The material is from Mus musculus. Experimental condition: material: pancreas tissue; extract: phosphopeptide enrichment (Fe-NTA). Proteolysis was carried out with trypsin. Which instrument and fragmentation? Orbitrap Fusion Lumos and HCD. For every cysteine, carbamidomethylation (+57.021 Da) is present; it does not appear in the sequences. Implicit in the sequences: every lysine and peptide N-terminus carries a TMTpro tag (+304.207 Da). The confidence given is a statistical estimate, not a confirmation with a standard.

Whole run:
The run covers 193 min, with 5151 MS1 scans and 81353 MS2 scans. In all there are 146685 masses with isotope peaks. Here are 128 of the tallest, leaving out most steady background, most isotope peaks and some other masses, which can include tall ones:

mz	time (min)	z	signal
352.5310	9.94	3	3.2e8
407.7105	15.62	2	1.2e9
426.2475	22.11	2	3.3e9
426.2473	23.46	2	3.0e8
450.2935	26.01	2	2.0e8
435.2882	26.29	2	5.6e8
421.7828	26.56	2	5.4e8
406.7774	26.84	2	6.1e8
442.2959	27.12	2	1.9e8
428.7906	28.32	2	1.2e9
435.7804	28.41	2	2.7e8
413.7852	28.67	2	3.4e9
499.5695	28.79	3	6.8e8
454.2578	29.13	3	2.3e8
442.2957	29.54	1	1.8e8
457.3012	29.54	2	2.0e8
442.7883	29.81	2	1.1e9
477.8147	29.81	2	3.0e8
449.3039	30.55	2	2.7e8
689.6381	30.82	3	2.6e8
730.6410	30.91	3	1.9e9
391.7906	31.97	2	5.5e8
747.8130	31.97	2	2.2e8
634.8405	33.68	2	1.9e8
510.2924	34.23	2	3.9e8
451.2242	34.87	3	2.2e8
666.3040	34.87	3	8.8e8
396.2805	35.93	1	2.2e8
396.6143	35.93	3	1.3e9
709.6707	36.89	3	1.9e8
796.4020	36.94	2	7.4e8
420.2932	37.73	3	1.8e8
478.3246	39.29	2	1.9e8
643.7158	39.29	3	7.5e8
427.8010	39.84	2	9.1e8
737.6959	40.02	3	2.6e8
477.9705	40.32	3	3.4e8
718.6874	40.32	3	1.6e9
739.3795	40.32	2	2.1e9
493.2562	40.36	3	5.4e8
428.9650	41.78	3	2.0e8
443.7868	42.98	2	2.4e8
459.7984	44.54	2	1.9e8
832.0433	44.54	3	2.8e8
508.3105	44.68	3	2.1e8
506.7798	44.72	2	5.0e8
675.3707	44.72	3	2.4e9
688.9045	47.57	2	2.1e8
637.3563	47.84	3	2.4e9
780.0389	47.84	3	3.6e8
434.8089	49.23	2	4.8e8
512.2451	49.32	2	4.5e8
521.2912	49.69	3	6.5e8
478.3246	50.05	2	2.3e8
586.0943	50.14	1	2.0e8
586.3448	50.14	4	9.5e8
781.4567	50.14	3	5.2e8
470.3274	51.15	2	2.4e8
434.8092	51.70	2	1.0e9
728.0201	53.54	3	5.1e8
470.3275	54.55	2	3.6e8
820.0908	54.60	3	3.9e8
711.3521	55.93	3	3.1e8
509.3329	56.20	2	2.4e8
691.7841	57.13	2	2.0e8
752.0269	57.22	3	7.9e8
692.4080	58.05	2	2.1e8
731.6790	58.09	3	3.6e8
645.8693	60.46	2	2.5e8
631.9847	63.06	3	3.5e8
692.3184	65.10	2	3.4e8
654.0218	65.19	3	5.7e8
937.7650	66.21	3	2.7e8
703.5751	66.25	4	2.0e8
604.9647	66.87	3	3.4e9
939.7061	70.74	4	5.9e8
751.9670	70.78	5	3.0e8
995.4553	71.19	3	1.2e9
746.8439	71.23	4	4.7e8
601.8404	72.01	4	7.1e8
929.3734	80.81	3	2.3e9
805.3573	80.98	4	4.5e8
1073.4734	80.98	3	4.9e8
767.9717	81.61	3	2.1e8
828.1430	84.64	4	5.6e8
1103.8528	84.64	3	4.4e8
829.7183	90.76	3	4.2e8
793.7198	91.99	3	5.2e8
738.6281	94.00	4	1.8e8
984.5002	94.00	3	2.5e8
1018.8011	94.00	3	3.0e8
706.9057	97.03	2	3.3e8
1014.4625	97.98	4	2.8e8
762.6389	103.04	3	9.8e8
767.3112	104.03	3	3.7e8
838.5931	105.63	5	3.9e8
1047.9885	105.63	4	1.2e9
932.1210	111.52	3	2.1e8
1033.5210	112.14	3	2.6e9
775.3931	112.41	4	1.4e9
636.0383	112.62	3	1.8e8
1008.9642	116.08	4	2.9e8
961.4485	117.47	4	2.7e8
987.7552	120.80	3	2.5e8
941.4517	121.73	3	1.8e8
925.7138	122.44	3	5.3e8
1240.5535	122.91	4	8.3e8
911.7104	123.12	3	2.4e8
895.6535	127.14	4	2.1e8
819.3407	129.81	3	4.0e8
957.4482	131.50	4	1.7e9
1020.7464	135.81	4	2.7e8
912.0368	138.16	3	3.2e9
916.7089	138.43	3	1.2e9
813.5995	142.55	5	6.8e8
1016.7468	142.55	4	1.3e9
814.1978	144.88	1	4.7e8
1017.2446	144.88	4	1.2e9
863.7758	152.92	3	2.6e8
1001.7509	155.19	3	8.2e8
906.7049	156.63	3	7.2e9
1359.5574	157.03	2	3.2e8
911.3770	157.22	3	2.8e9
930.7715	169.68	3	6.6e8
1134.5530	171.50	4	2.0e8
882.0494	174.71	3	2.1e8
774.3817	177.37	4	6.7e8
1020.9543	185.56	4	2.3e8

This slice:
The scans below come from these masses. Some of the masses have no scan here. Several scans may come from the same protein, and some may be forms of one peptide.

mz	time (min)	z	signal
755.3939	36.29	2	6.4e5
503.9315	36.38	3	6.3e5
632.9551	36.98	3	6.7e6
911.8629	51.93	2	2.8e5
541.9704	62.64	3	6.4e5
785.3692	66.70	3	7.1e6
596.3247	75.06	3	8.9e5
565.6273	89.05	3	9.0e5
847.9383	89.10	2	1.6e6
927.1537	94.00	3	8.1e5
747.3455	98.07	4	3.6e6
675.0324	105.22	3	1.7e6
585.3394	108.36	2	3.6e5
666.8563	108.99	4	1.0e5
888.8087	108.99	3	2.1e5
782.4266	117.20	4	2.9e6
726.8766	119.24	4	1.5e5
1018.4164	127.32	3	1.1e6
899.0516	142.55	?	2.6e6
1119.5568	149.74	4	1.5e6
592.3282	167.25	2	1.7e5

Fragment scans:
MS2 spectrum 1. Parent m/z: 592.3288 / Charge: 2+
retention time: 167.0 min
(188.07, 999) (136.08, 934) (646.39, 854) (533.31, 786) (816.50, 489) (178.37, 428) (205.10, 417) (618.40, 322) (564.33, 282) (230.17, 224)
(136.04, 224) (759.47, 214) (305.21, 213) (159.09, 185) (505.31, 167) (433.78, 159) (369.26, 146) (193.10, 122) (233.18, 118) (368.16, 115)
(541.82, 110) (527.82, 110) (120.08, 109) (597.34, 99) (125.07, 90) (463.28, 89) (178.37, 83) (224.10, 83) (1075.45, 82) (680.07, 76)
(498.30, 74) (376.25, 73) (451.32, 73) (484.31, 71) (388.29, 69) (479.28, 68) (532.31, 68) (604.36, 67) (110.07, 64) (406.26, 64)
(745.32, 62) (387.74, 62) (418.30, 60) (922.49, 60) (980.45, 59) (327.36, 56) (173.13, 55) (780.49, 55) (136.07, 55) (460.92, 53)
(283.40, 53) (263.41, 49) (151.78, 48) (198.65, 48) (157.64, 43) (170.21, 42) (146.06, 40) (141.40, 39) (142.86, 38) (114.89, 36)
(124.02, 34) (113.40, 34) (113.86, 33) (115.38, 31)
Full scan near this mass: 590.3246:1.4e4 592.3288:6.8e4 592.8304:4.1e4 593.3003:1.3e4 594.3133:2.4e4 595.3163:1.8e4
Top candidate: PMILGYW [fairly high, 95%]
Interpreted peaks:
136.08 → Y immonium
159.09 → W immonium
205.10 → y1
305.21 → intact tag
368.16 → y2
505.31 → a2
533.31 → b2
618.40 → a3
646.39 → b3
759.47 → b4
816.50 → b5

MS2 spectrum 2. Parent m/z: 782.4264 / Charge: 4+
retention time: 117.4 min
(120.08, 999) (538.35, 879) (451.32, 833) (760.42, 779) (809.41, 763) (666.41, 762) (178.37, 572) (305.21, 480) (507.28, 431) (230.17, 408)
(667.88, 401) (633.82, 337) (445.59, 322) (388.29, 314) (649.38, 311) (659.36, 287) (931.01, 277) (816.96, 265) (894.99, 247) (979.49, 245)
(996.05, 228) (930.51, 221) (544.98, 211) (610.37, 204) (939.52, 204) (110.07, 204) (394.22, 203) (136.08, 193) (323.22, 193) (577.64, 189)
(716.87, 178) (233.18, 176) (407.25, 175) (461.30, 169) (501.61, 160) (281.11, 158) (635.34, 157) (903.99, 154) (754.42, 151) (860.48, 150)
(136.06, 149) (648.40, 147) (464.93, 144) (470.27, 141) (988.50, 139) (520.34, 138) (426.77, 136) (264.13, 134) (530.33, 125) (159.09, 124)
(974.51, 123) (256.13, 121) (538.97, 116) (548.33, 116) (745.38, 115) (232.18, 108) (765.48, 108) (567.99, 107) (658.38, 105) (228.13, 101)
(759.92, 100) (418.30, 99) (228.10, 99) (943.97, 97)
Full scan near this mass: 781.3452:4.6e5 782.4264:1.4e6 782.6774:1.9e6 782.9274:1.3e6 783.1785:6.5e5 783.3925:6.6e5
Top candidate: GVS[Phospho]QEKDGQISSAIVSSVQSK [high, 99%]
Interpreted peaks:
228.13 → internal-VQ
305.21 → intact tag
451.32 → y1
461.30 → b2
470.27 → y6++
520.34 → y2-H2O
530.33 → b3-H3PO4
538.35 → y2
548.33 → internal-KD
610.37 → b6-H3PO4++
648.40 → y3-H2O
649.38 → y3-NH3
658.38 → b4-H3PO4
659.36 → b6++
666.41 → y3
667.88 → b7-H3PO4++
716.87 → b7++
745.38 → b8++
760.42 → b9-H3PO4++
765.48 → y4
809.41 → b9++
816.96 → b10-H3PO4++
860.48 → b11-H3PO4++
903.99 → b12-H3PO4++
939.52 → b13-H3PO4++
943.97 → b12-H2O++
979.49 → b13-H2O++
988.50 → b13++
996.05 → b14-H3PO4++

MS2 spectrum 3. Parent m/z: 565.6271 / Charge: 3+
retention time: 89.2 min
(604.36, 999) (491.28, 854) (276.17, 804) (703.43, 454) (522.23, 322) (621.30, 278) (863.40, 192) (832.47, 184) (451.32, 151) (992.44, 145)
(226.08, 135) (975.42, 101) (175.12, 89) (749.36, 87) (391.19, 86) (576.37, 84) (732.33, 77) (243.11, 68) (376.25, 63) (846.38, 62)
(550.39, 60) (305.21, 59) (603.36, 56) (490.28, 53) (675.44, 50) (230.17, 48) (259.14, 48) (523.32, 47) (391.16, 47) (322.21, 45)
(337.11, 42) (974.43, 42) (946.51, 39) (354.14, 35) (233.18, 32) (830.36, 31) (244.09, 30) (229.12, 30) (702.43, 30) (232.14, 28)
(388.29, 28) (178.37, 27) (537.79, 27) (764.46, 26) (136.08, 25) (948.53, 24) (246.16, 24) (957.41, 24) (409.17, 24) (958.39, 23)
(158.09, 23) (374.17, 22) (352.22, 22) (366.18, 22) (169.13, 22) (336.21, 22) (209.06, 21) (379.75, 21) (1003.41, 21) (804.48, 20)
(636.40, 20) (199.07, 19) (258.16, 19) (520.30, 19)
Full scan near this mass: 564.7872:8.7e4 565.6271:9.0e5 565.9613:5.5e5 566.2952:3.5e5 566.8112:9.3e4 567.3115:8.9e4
Top candidate: ADIVENQVMDTR [high, 99%]
Interpreted peaks:
158.09 → y1-NH3
175.12 → y1
226.08 → internal-EN-H2O
229.12 → internal-DI
243.11 → internal-NQ
244.09 → internal-EN
258.16 → y2-H2O
259.14 → y2-NH3
276.17 → y2
305.21 → intact tag
366.18 → y6-H2O++
374.17 → y3-NH3
376.25 → b1
391.19 → y3
491.28 → b2
522.23 → y4
576.37 → a3
604.36 → b3
621.30 → y5
675.44 → a4
703.43 → b4
732.33 → y6-NH3
749.36 → y6
804.48 → a5
832.47 → b5
846.38 → y7-NH3
863.40 → y7
946.51 → b6
974.43 → y8-H2O
975.42 → y8-NH3
992.44 → y8

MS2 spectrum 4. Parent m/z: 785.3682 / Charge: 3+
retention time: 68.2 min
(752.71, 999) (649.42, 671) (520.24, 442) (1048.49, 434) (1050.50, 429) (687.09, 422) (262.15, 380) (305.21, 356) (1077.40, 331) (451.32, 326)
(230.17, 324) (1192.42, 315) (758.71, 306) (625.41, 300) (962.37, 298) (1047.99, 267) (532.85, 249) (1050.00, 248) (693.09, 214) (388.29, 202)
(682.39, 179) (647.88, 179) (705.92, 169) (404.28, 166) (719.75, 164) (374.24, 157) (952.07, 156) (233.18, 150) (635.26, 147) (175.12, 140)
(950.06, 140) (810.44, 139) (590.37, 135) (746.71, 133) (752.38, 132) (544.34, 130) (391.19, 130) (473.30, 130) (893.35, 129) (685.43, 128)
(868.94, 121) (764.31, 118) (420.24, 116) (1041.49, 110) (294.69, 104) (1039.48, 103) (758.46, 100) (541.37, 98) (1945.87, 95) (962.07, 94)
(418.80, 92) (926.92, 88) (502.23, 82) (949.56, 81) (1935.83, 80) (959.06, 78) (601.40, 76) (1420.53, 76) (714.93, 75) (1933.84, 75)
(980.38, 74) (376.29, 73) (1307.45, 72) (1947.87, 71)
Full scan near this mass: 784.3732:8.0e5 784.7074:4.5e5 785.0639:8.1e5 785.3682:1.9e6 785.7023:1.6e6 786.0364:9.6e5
Top candidate: VKLDDDS[Phospho]EEDEESR [high, 99%]
Interpreted peaks:
175.12 → y1
262.15 → y2
305.21 → intact tag
376.29 → a1
391.19 → y3
404.28 → b1
418.80 → b2++
502.23 → y4-H2O
520.24 → y4
532.85 → b4++
590.37 → b5++
635.26 → y5
647.88 → b6++
682.39 → b7-H3PO4++
752.71 → precursor-H3PO4+++
764.31 → y6
868.94 → b10-H3PO4++
893.35 → y7
926.92 → y13-H3PO4++
962.37 → y8-H3PO4
1077.40 → y9-H3PO4
1192.42 → y10-H3PO4
1307.45 → y11-H3PO4
1420.53 → y12-H3PO4

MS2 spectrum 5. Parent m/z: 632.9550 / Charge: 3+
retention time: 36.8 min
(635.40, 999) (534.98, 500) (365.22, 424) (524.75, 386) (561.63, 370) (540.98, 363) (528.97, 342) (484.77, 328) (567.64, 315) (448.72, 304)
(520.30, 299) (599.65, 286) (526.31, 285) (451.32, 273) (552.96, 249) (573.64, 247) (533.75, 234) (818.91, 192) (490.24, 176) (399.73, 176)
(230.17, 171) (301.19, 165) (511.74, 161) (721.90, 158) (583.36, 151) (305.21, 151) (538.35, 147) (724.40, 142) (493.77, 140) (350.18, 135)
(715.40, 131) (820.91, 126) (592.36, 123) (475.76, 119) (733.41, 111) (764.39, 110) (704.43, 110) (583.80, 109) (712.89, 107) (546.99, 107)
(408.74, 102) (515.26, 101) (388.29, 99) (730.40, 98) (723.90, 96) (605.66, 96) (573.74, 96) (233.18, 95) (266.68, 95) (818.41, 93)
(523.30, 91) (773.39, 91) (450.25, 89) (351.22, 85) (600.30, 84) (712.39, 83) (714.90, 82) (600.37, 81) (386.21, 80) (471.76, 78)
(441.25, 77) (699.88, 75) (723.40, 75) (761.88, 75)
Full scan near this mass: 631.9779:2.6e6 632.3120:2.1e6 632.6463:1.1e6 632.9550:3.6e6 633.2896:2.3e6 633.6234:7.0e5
Top candidate: ARS[Phospho]QS[Phospho]TS[Phospho]PSK [low, 60%]; or ARS[Phospho]QST[Phospho]S[Phospho]PSK [very low, 35%]
Localization is not certain.
Interpreted peaks, assuming the first:
266.68 → b2++
301.19 → b3-H3PO4++
305.21 → intact tag
350.18 → b3++
365.22 → b4-H3PO4++
448.72 → b5-H3PO4++
451.32 → y1
538.35 → y2
600.30 → precursor-H3PO4+++
635.40 → y3
704.43 → y4-H3PO4

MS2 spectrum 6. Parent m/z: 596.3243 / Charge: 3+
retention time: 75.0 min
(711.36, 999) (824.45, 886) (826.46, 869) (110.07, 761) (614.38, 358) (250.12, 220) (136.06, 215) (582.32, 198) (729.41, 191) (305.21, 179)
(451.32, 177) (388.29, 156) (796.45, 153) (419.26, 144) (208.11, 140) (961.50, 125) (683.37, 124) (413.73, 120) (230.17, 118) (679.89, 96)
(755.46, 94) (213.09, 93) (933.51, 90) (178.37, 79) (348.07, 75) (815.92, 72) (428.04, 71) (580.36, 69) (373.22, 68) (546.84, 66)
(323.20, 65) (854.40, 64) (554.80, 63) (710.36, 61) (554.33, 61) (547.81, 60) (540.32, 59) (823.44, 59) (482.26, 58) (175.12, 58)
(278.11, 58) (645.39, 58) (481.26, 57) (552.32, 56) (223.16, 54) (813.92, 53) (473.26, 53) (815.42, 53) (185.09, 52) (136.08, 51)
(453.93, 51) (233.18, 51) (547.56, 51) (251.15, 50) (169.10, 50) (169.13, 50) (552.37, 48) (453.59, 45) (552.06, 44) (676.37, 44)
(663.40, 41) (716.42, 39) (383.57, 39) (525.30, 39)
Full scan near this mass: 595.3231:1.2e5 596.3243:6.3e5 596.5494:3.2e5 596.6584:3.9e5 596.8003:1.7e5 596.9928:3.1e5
Top candidate: NYELHPDKY [high, 99%]
Interpreted peaks:
110.07 → H immonium
136.08 → Y immonium
185.09 → internal-PD-CO
213.09 → internal-PD
223.16 → internal-LH-CO
251.15 → internal-LH
305.21 → intact tag
413.73 → y4++
419.26 → b1
473.26 → y5-H2O++
481.26 → b5++
482.26 → y5++
554.33 → a2
582.32 → b2
614.38 → y2
645.39 → internal-PDK
683.37 → a3
711.36 → b3
729.41 → y3
796.45 → a4
824.45 → b4
826.46 → y4
933.51 → a5
961.50 → b5

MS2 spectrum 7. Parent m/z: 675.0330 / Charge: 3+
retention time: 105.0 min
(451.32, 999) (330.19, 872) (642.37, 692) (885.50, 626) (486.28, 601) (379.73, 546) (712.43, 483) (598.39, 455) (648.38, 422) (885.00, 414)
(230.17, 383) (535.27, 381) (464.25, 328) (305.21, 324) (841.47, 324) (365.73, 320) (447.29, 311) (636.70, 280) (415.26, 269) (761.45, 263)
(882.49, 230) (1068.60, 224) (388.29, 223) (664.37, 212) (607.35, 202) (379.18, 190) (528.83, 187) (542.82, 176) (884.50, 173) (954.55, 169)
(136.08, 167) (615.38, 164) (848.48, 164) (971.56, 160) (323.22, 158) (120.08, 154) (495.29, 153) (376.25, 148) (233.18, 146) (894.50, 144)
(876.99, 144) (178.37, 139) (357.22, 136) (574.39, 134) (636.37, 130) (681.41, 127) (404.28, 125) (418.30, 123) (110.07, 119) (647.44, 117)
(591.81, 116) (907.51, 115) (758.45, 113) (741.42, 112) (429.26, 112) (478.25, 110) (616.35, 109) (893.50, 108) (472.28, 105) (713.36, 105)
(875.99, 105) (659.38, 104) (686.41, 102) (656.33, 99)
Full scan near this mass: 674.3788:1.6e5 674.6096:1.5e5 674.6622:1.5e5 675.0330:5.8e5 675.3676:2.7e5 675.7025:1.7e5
Top candidate: RES[Phospho]VVNLENFK [high, 99%]
Interpreted peaks:
120.08 → F immonium
305.21 → intact tag
330.19 → b3-H3PO4++
379.18 → b3++
379.73 → b4-H3PO4++
429.26 → b5-H3PO4++
451.32 → y1
478.25 → b5++
486.28 → b6-H3PO4++
535.27 → b6++
542.82 → b7-H3PO4++
591.81 → b7++
598.39 → y2
607.35 → b8-H3PO4++
642.37 → precursor-H3PO4+++
656.33 → b8++
659.38 → b3-H3PO4
664.37 → b9-H3PO4++
712.43 → y3
713.36 → b9++
758.45 → b4-H3PO4
841.47 → y4
954.55 → y5
971.56 → b6-H3PO4
1068.60 → y6

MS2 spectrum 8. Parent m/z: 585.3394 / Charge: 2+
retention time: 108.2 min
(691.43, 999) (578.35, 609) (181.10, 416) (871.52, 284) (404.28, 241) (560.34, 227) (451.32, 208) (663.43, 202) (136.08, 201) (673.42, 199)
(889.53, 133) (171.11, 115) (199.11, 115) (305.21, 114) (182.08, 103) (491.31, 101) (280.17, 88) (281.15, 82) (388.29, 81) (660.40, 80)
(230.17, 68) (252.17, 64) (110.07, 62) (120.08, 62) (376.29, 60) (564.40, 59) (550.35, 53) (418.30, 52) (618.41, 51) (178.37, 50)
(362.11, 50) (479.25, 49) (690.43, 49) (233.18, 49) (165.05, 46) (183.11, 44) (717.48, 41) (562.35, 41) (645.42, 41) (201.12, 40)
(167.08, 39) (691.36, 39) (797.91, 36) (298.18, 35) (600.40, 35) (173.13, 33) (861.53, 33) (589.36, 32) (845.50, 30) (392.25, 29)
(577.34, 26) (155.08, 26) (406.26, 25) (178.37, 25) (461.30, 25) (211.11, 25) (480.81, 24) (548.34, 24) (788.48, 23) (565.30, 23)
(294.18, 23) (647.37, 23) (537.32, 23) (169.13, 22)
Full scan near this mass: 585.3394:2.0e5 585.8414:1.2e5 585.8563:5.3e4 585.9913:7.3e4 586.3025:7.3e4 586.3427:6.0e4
Top candidate: VSSLPTVY [high, 99%]
Interpreted peaks:
136.08 → Y immonium
171.11 → internal-PT-CO
173.13 → internal-SL-CO
181.10 → internal-PT-H2O
182.08 → y1
183.11 → internal-SL-H2O
199.11 → internal-PT
201.12 → internal-SL
280.17 → internal-SLP-H2O
281.15 → y2
298.18 → internal-SLP
305.21 → intact tag
376.29 → a1
404.28 → b1
479.25 → y4
491.31 → b2
550.35 → a3
560.34 → b3-H2O
578.35 → b3
663.43 → a4
673.42 → b4-H2O
691.43 → b4
788.48 → b5
861.53 → a6
871.52 → b6-H2O
889.53 → b6

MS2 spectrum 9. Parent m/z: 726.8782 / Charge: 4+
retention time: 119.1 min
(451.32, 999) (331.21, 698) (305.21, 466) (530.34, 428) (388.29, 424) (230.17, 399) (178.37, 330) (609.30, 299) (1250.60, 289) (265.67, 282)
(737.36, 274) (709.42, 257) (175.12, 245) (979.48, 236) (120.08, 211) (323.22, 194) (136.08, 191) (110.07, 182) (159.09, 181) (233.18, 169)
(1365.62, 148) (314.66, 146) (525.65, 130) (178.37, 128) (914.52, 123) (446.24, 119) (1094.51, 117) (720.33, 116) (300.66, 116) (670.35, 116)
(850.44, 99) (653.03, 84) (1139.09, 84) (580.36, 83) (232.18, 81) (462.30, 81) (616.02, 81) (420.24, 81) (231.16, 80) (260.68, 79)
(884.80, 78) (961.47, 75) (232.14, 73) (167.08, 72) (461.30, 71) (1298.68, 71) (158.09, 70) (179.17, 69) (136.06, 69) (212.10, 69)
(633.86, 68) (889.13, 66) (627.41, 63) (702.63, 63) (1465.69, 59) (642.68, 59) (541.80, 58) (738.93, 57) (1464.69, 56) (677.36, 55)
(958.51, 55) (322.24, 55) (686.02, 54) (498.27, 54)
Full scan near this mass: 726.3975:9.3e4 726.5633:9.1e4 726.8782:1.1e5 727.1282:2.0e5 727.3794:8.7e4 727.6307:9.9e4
Top candidate: RS[Phospho]PPKWVDGVDEIQYDVGR [high, 99%]
Interpreted peaks:
136.08 → Y immonium
158.09 → y1-NH3
159.09 → W immonium
175.12 → y1
231.16 → b1++
232.14 → y2
265.67 → b2-H3PO4++
305.21 → intact tag
314.66 → b2++
331.21 → y3
446.24 → y4
530.34 → b2-H3PO4
609.30 → y5
627.41 → internal-PPK
642.68 → b11+++
720.33 → y6-NH3
737.36 → y6
850.44 → y7
914.52 → b11-H3PO4++
961.47 → y8-H2O
979.48 → y8
1094.51 → y9
1139.09 → y17++
1250.60 → y11
1365.62 → y12
1464.69 → y13
1465.69 → y13 iso1

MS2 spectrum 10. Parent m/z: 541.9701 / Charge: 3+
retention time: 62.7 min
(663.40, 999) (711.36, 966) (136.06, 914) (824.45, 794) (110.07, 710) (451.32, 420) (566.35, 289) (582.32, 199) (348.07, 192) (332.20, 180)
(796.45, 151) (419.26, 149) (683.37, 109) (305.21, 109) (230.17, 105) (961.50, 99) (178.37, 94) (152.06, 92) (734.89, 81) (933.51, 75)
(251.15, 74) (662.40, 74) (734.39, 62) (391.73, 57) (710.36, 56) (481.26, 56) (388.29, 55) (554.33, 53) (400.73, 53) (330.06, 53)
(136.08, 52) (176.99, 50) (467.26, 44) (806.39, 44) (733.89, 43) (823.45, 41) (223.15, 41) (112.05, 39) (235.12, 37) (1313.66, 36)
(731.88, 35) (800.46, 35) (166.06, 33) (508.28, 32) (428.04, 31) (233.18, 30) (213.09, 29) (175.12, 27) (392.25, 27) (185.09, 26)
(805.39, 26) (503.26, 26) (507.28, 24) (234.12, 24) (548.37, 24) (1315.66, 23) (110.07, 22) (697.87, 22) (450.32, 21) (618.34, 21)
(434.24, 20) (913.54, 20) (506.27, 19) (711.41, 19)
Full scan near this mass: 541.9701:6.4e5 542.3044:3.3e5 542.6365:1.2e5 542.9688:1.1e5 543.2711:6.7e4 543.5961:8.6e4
Compared with scan 6, this peptide measures about 163.06 Da lighter. Shared peaks include that scan's b1, b2, b3, b4, b5 and b5++. Moved by the same mass, divided by the ion's charge: that scan's y2 to 451.32 (y1 here), y3 to 566.35 (y2 here), y4 to 663.40 (y3 here), y4++ to 332.20 (y3++ here), y5++ to 400.73 (y4++ here).
Top candidate: NYELHPDK [high, 99%]
Interpreted peaks:
110.07 → H immonium
136.08 → Y immonium
185.09 → internal-PD-CO
213.09 → internal-PD
223.15 → internal-LH-CO
235.12 → internal-HP
251.15 → internal-LH
305.21 → intact tag
332.20 → y3++
391.73 → y4-H2O++
400.73 → y4++
419.26 → b1
451.32 → y1
481.26 → b5++
554.33 → a2
566.35 → y2
582.32 → b2
663.40 → y3
683.37 → a3
711.36 → b3
796.45 → a4
800.46 → y4
824.45 → b4
913.54 → y5
933.51 → a5
961.50 → b5

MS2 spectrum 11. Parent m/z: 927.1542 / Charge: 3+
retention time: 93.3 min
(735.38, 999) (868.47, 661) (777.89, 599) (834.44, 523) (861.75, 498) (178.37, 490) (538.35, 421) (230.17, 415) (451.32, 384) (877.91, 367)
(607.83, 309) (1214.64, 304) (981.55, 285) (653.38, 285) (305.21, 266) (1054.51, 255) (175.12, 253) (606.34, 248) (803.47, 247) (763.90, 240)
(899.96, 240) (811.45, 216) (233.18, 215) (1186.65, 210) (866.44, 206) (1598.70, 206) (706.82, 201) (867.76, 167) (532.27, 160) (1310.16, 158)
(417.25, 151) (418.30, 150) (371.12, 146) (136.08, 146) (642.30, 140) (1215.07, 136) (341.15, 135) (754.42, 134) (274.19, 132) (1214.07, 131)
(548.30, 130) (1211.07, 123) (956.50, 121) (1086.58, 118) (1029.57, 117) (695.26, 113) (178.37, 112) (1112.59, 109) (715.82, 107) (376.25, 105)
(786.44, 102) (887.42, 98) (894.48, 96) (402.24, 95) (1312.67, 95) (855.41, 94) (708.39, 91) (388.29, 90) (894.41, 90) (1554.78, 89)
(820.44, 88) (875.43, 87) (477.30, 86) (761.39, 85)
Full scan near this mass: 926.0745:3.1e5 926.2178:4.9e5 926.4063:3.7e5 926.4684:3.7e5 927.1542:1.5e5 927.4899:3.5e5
Top candidate: LNRDPEGQPGGELMLGGTDSK [high, 99%]
Interpreted peaks:
305.21 → intact tag
341.15 → internal-PGGE
402.24 → b4++
418.30 → b1
451.32 → y1
538.35 → y2
607.83 → b8++
653.38 → y3
754.42 → y4
777.89 → b12++
786.44 → b4-NH3
803.47 → b4
811.45 → y5
834.44 → b13++
868.47 → y6
899.96 → b14++
956.50 → b15++
981.55 → y7
1029.57 → b6
1086.58 → b7
1112.59 → y8
1186.65 → a8
1214.64 → b8
1554.78 → b12

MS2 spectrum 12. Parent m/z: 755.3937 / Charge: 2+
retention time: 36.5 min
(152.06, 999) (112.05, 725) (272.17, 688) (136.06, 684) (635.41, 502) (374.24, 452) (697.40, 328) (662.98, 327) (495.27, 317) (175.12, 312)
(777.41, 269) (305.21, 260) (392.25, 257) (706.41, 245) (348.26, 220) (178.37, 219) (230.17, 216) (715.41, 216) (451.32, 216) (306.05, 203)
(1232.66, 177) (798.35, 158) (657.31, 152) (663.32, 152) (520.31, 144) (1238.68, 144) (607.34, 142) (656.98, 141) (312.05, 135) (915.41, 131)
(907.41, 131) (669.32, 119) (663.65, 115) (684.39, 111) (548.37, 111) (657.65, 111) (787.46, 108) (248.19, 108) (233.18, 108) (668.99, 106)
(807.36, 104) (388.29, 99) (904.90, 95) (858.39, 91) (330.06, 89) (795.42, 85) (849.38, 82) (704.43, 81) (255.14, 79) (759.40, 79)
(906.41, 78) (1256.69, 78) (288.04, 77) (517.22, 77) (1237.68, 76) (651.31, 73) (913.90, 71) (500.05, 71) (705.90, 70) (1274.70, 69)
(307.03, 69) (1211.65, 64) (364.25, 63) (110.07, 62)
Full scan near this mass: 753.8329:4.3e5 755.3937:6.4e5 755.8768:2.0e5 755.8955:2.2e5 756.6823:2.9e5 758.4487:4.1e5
Top candidate: SQSTS[Phospho]PSK [fairly high, 95%]
Interpreted peaks:
305.21 → intact tag
364.25 → a1
392.25 → b1
451.32 → y1
520.31 → b2
607.34 → b3
635.41 → y3
704.43 → y4-H3PO4
706.41 → precursor-H3PO4++
777.41 → b5-H3PO4

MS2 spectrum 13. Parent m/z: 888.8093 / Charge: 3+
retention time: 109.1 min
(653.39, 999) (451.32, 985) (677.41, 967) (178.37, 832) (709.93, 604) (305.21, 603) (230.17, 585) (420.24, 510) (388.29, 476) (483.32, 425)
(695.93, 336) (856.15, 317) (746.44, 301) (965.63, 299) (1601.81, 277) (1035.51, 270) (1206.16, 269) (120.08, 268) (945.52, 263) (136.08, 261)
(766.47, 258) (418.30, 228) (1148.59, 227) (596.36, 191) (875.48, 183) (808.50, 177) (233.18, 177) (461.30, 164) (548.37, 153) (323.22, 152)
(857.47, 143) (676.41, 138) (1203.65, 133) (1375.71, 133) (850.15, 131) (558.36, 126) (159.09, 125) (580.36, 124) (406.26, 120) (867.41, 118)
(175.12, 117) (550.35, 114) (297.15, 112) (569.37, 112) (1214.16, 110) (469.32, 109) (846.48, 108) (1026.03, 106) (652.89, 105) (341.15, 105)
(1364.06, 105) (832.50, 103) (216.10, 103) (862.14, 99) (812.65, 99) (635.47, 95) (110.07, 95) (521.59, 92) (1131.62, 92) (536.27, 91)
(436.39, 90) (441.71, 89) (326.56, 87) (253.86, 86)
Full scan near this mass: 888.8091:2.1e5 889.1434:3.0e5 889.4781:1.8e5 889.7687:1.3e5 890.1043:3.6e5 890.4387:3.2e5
Top candidate: DLKPENILCES[Phospho]PEK [high, 99%]
Interpreted peaks:
305.21 → intact tag
341.15 → internal-PEN
420.24 → b1
451.32 → y1
483.32 → b3++
580.36 → y2
596.36 → b5++
653.39 → b6++
677.41 → y3
709.93 → b7++
746.44 → y4-H3PO4
766.47 → b8++
846.48 → b9++
856.15 → precursor-H3PO4+++
875.48 → y5-H3PO4
945.52 → b11-H3PO4++
965.63 → b3
1035.51 → y6-H3PO4
1148.59 → y7-H3PO4
1375.71 → y9-H3PO4
1601.81 → y11-H3PO4

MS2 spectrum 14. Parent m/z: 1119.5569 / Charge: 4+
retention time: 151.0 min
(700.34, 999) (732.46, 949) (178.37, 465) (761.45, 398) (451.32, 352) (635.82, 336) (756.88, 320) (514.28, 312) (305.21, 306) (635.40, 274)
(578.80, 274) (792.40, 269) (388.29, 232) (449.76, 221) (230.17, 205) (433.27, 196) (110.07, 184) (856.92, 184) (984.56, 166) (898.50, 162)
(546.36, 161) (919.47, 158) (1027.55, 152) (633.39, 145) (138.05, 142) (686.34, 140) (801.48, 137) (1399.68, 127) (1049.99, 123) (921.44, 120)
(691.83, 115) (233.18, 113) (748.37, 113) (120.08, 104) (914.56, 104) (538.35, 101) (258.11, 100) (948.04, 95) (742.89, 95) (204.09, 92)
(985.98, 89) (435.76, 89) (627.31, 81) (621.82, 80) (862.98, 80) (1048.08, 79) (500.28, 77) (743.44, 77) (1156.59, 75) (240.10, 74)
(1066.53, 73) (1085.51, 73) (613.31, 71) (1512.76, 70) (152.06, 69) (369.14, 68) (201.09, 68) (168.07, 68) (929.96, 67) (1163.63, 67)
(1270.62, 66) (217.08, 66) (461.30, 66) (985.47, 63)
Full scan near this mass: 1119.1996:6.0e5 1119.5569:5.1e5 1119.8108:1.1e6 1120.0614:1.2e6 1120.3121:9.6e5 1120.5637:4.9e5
Top candidate: QLSQHEENELAEEQEALAEGLCSMKLS[Phospho]PPSK [high, 98%]
Interpreted peaks:
110.07 → H immonium
201.09 → internal-AE
240.10 → internal-EQ-H2O
258.11 → internal-EQ
305.21 → intact tag
433.27 → b1
449.76 → b5++
451.32 → y1
514.28 → b6++
538.35 → y2
546.36 → b2
578.80 → b7++
627.31 → b8-NH3++
633.39 → b3
635.40 → y3
635.82 → b8++
691.83 → b9-NH3++
700.34 → b9++
732.46 → y4
743.44 → b4-H2O
748.37 → b10-NH3++
756.88 → b10++
761.45 → b4
792.40 → b11++
801.48 → y5-H3PO4
856.92 → b12++
862.98 → y10-H3PO4++
898.50 → b5
914.56 → y6-H3PO4
921.44 → b13++
948.04 → y12-H3PO4++
985.47 → b14++
985.98 → b14++ iso1
1027.55 → b6
1048.08 → y14-H3PO4++
1049.99 → b15++
1085.51 → b16++
1156.59 → b7
1399.68 → b9
1512.76 → b10

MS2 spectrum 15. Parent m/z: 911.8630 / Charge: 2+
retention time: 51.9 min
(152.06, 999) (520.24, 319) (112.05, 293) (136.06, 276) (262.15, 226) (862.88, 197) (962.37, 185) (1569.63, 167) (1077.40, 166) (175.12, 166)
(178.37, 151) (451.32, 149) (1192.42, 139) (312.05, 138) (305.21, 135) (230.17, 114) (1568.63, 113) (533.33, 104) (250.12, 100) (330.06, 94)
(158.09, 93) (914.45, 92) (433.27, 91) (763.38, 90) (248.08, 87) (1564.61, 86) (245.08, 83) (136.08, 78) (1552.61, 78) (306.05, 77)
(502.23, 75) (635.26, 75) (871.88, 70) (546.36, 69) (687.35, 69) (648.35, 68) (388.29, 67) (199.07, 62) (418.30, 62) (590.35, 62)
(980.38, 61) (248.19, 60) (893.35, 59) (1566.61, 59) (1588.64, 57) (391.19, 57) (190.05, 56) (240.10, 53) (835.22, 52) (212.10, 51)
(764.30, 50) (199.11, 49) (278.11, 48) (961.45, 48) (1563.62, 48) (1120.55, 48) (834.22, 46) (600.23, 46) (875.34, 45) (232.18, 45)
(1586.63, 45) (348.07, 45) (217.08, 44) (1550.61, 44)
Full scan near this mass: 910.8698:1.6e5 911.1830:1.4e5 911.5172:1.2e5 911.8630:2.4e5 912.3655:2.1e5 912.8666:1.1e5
Compared with scan 4, the neutral mass is about 531.37 Da lighter. Shared peaks include scan 4's y1, y2, y3, y4, y5, y6 and y7.
Top candidate: LDDDS[Phospho]EEDEESR [high, 99%]
Interpreted peaks:
158.09 → y1-NH3
175.12 → y1
262.15 → y2
305.21 → intact tag
391.19 → y3
418.30 → b1
502.23 → y4-H2O
520.24 → y4
533.33 → b2
635.26 → y5
648.35 → b3
763.38 → b4
764.30 → y6
862.88 → precursor-H3PO4++
875.34 → y7-H2O
893.35 → y7
961.45 → b6-H3PO4
962.37 → y8-H3PO4
1077.40 → y9-H3PO4
1192.42 → y10-H3PO4

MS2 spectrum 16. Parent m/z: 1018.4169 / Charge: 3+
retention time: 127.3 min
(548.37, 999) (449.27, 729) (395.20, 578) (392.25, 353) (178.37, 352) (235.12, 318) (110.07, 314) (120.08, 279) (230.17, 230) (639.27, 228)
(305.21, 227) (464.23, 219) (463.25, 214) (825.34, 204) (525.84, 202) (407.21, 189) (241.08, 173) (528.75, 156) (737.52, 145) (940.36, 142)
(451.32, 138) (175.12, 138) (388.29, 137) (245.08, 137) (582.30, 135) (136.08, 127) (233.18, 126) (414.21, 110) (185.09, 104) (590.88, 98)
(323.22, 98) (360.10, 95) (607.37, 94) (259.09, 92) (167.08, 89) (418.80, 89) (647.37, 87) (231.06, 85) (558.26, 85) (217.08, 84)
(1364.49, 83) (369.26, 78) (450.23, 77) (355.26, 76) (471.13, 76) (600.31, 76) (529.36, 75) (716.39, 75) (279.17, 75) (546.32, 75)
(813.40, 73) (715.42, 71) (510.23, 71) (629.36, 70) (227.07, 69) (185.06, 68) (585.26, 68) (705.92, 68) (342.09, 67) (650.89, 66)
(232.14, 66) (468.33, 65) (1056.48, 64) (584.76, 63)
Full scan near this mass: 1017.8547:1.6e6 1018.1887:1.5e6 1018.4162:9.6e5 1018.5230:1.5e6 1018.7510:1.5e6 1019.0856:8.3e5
Top candidate: SGPTS[Phospho]DNEEEDDEEDGSYLHPSLF [low, 55%]; or SGPTSDNEEEDDEEDGSY[Phospho]LHPSLF [very low, 25%]; or SGPTSDNEEEDDEEDGS[Phospho]YLHPSLF [very low, 10%]
Localization is not certain.
Interpreted peaks, assuming the first:
110.07 → H immonium
120.08 → F immonium
136.08 → Y immonium
279.17 → y2
305.21 → intact tag
342.09 → internal-EDD-H2O
360.10 → internal-EDD
392.25 → b1
414.21 → internal-YLH
449.27 → b2
463.25 → y4
546.32 → b3
582.30 → y5-H2O
600.31 → y5
629.36 → b4-H2O
647.37 → b4
716.39 → b5-H3PO4

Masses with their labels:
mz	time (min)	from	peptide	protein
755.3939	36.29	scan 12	SQSTS[Phospho]PSK	Sfswap
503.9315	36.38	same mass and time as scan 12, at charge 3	SQSTS[Phospho]PSK	Sfswap
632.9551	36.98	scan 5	ARS[Phospho]QS[Phospho]TS[Phospho]PSK (site uncertain)	Sfswap
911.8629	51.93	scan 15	LDDDS[Phospho]EEDEESR	Sfswap
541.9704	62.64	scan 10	NYELHPDK	Ctsd
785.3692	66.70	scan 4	VKLDDDS[Phospho]EEDEESR	Sfswap
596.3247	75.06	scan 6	NYELHPDKY	Ctsd
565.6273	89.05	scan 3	ADIVENQVMDTR	Gstm1
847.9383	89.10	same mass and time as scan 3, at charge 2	ADIVENQVMDTR	Gstm1
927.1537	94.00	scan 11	LNRDPEGQPGGELMLGGTDSK	Ctsd
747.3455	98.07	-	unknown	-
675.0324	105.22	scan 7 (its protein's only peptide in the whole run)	RES[Phospho]VVNLENFK	Dapk2 (rests on one peptide)
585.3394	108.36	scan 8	VSSLPTVY	Ctsd
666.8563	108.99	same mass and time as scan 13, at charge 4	DLKPENILCES[Phospho]PEK	Mknk1
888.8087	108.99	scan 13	DLKPENILCES[Phospho]PEK	Mknk1
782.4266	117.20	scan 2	GVS[Phospho]QEKDGQISSAIVSSVQSK	Sfswap
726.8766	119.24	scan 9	RS[Phospho]PPKWVDGVDEIQYDVGR	Stx16
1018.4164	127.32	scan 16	SGPTS[Phospho]DNEEEDDEEDGSYLHPSLF (site uncertain)	Sfswap
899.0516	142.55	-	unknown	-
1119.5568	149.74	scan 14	QLSQHEENELAEEQEALAEGLCSMKLS[Phospho]PPSK	Mknk1
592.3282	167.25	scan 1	PMILGYW	Gstm1

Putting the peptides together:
- Scans 1 and 3: 2 peptides of Glutathione S-transferase Mu 1 (Gstm1, P10649). These scans cover residues 2-8 and 97-108 of its 218 residues.
- Scans 2, 4, 5, 12, 15 and 16: 6 peptides of Splicing factor, suppressor of white-apricot homolog (Sfswap, Q3USH5). These scans cover residues 279-302, 595-608, 861-870 and 901-921 of its 945 residues.
- Scans 6, 8, 10 and 11: 4 peptides of Cathepsin D (Ctsd, P18242). These scans cover residues 231-251, 330-337 and 344-352 of its 410 residues.
- Scans 13 and 14: 2 peptides of MAP kinase-interacting serine/threonine-protein kinase 1 (Mknk1, O08605). These scans cover residues 170-183 and 370-400 of its 427 residues.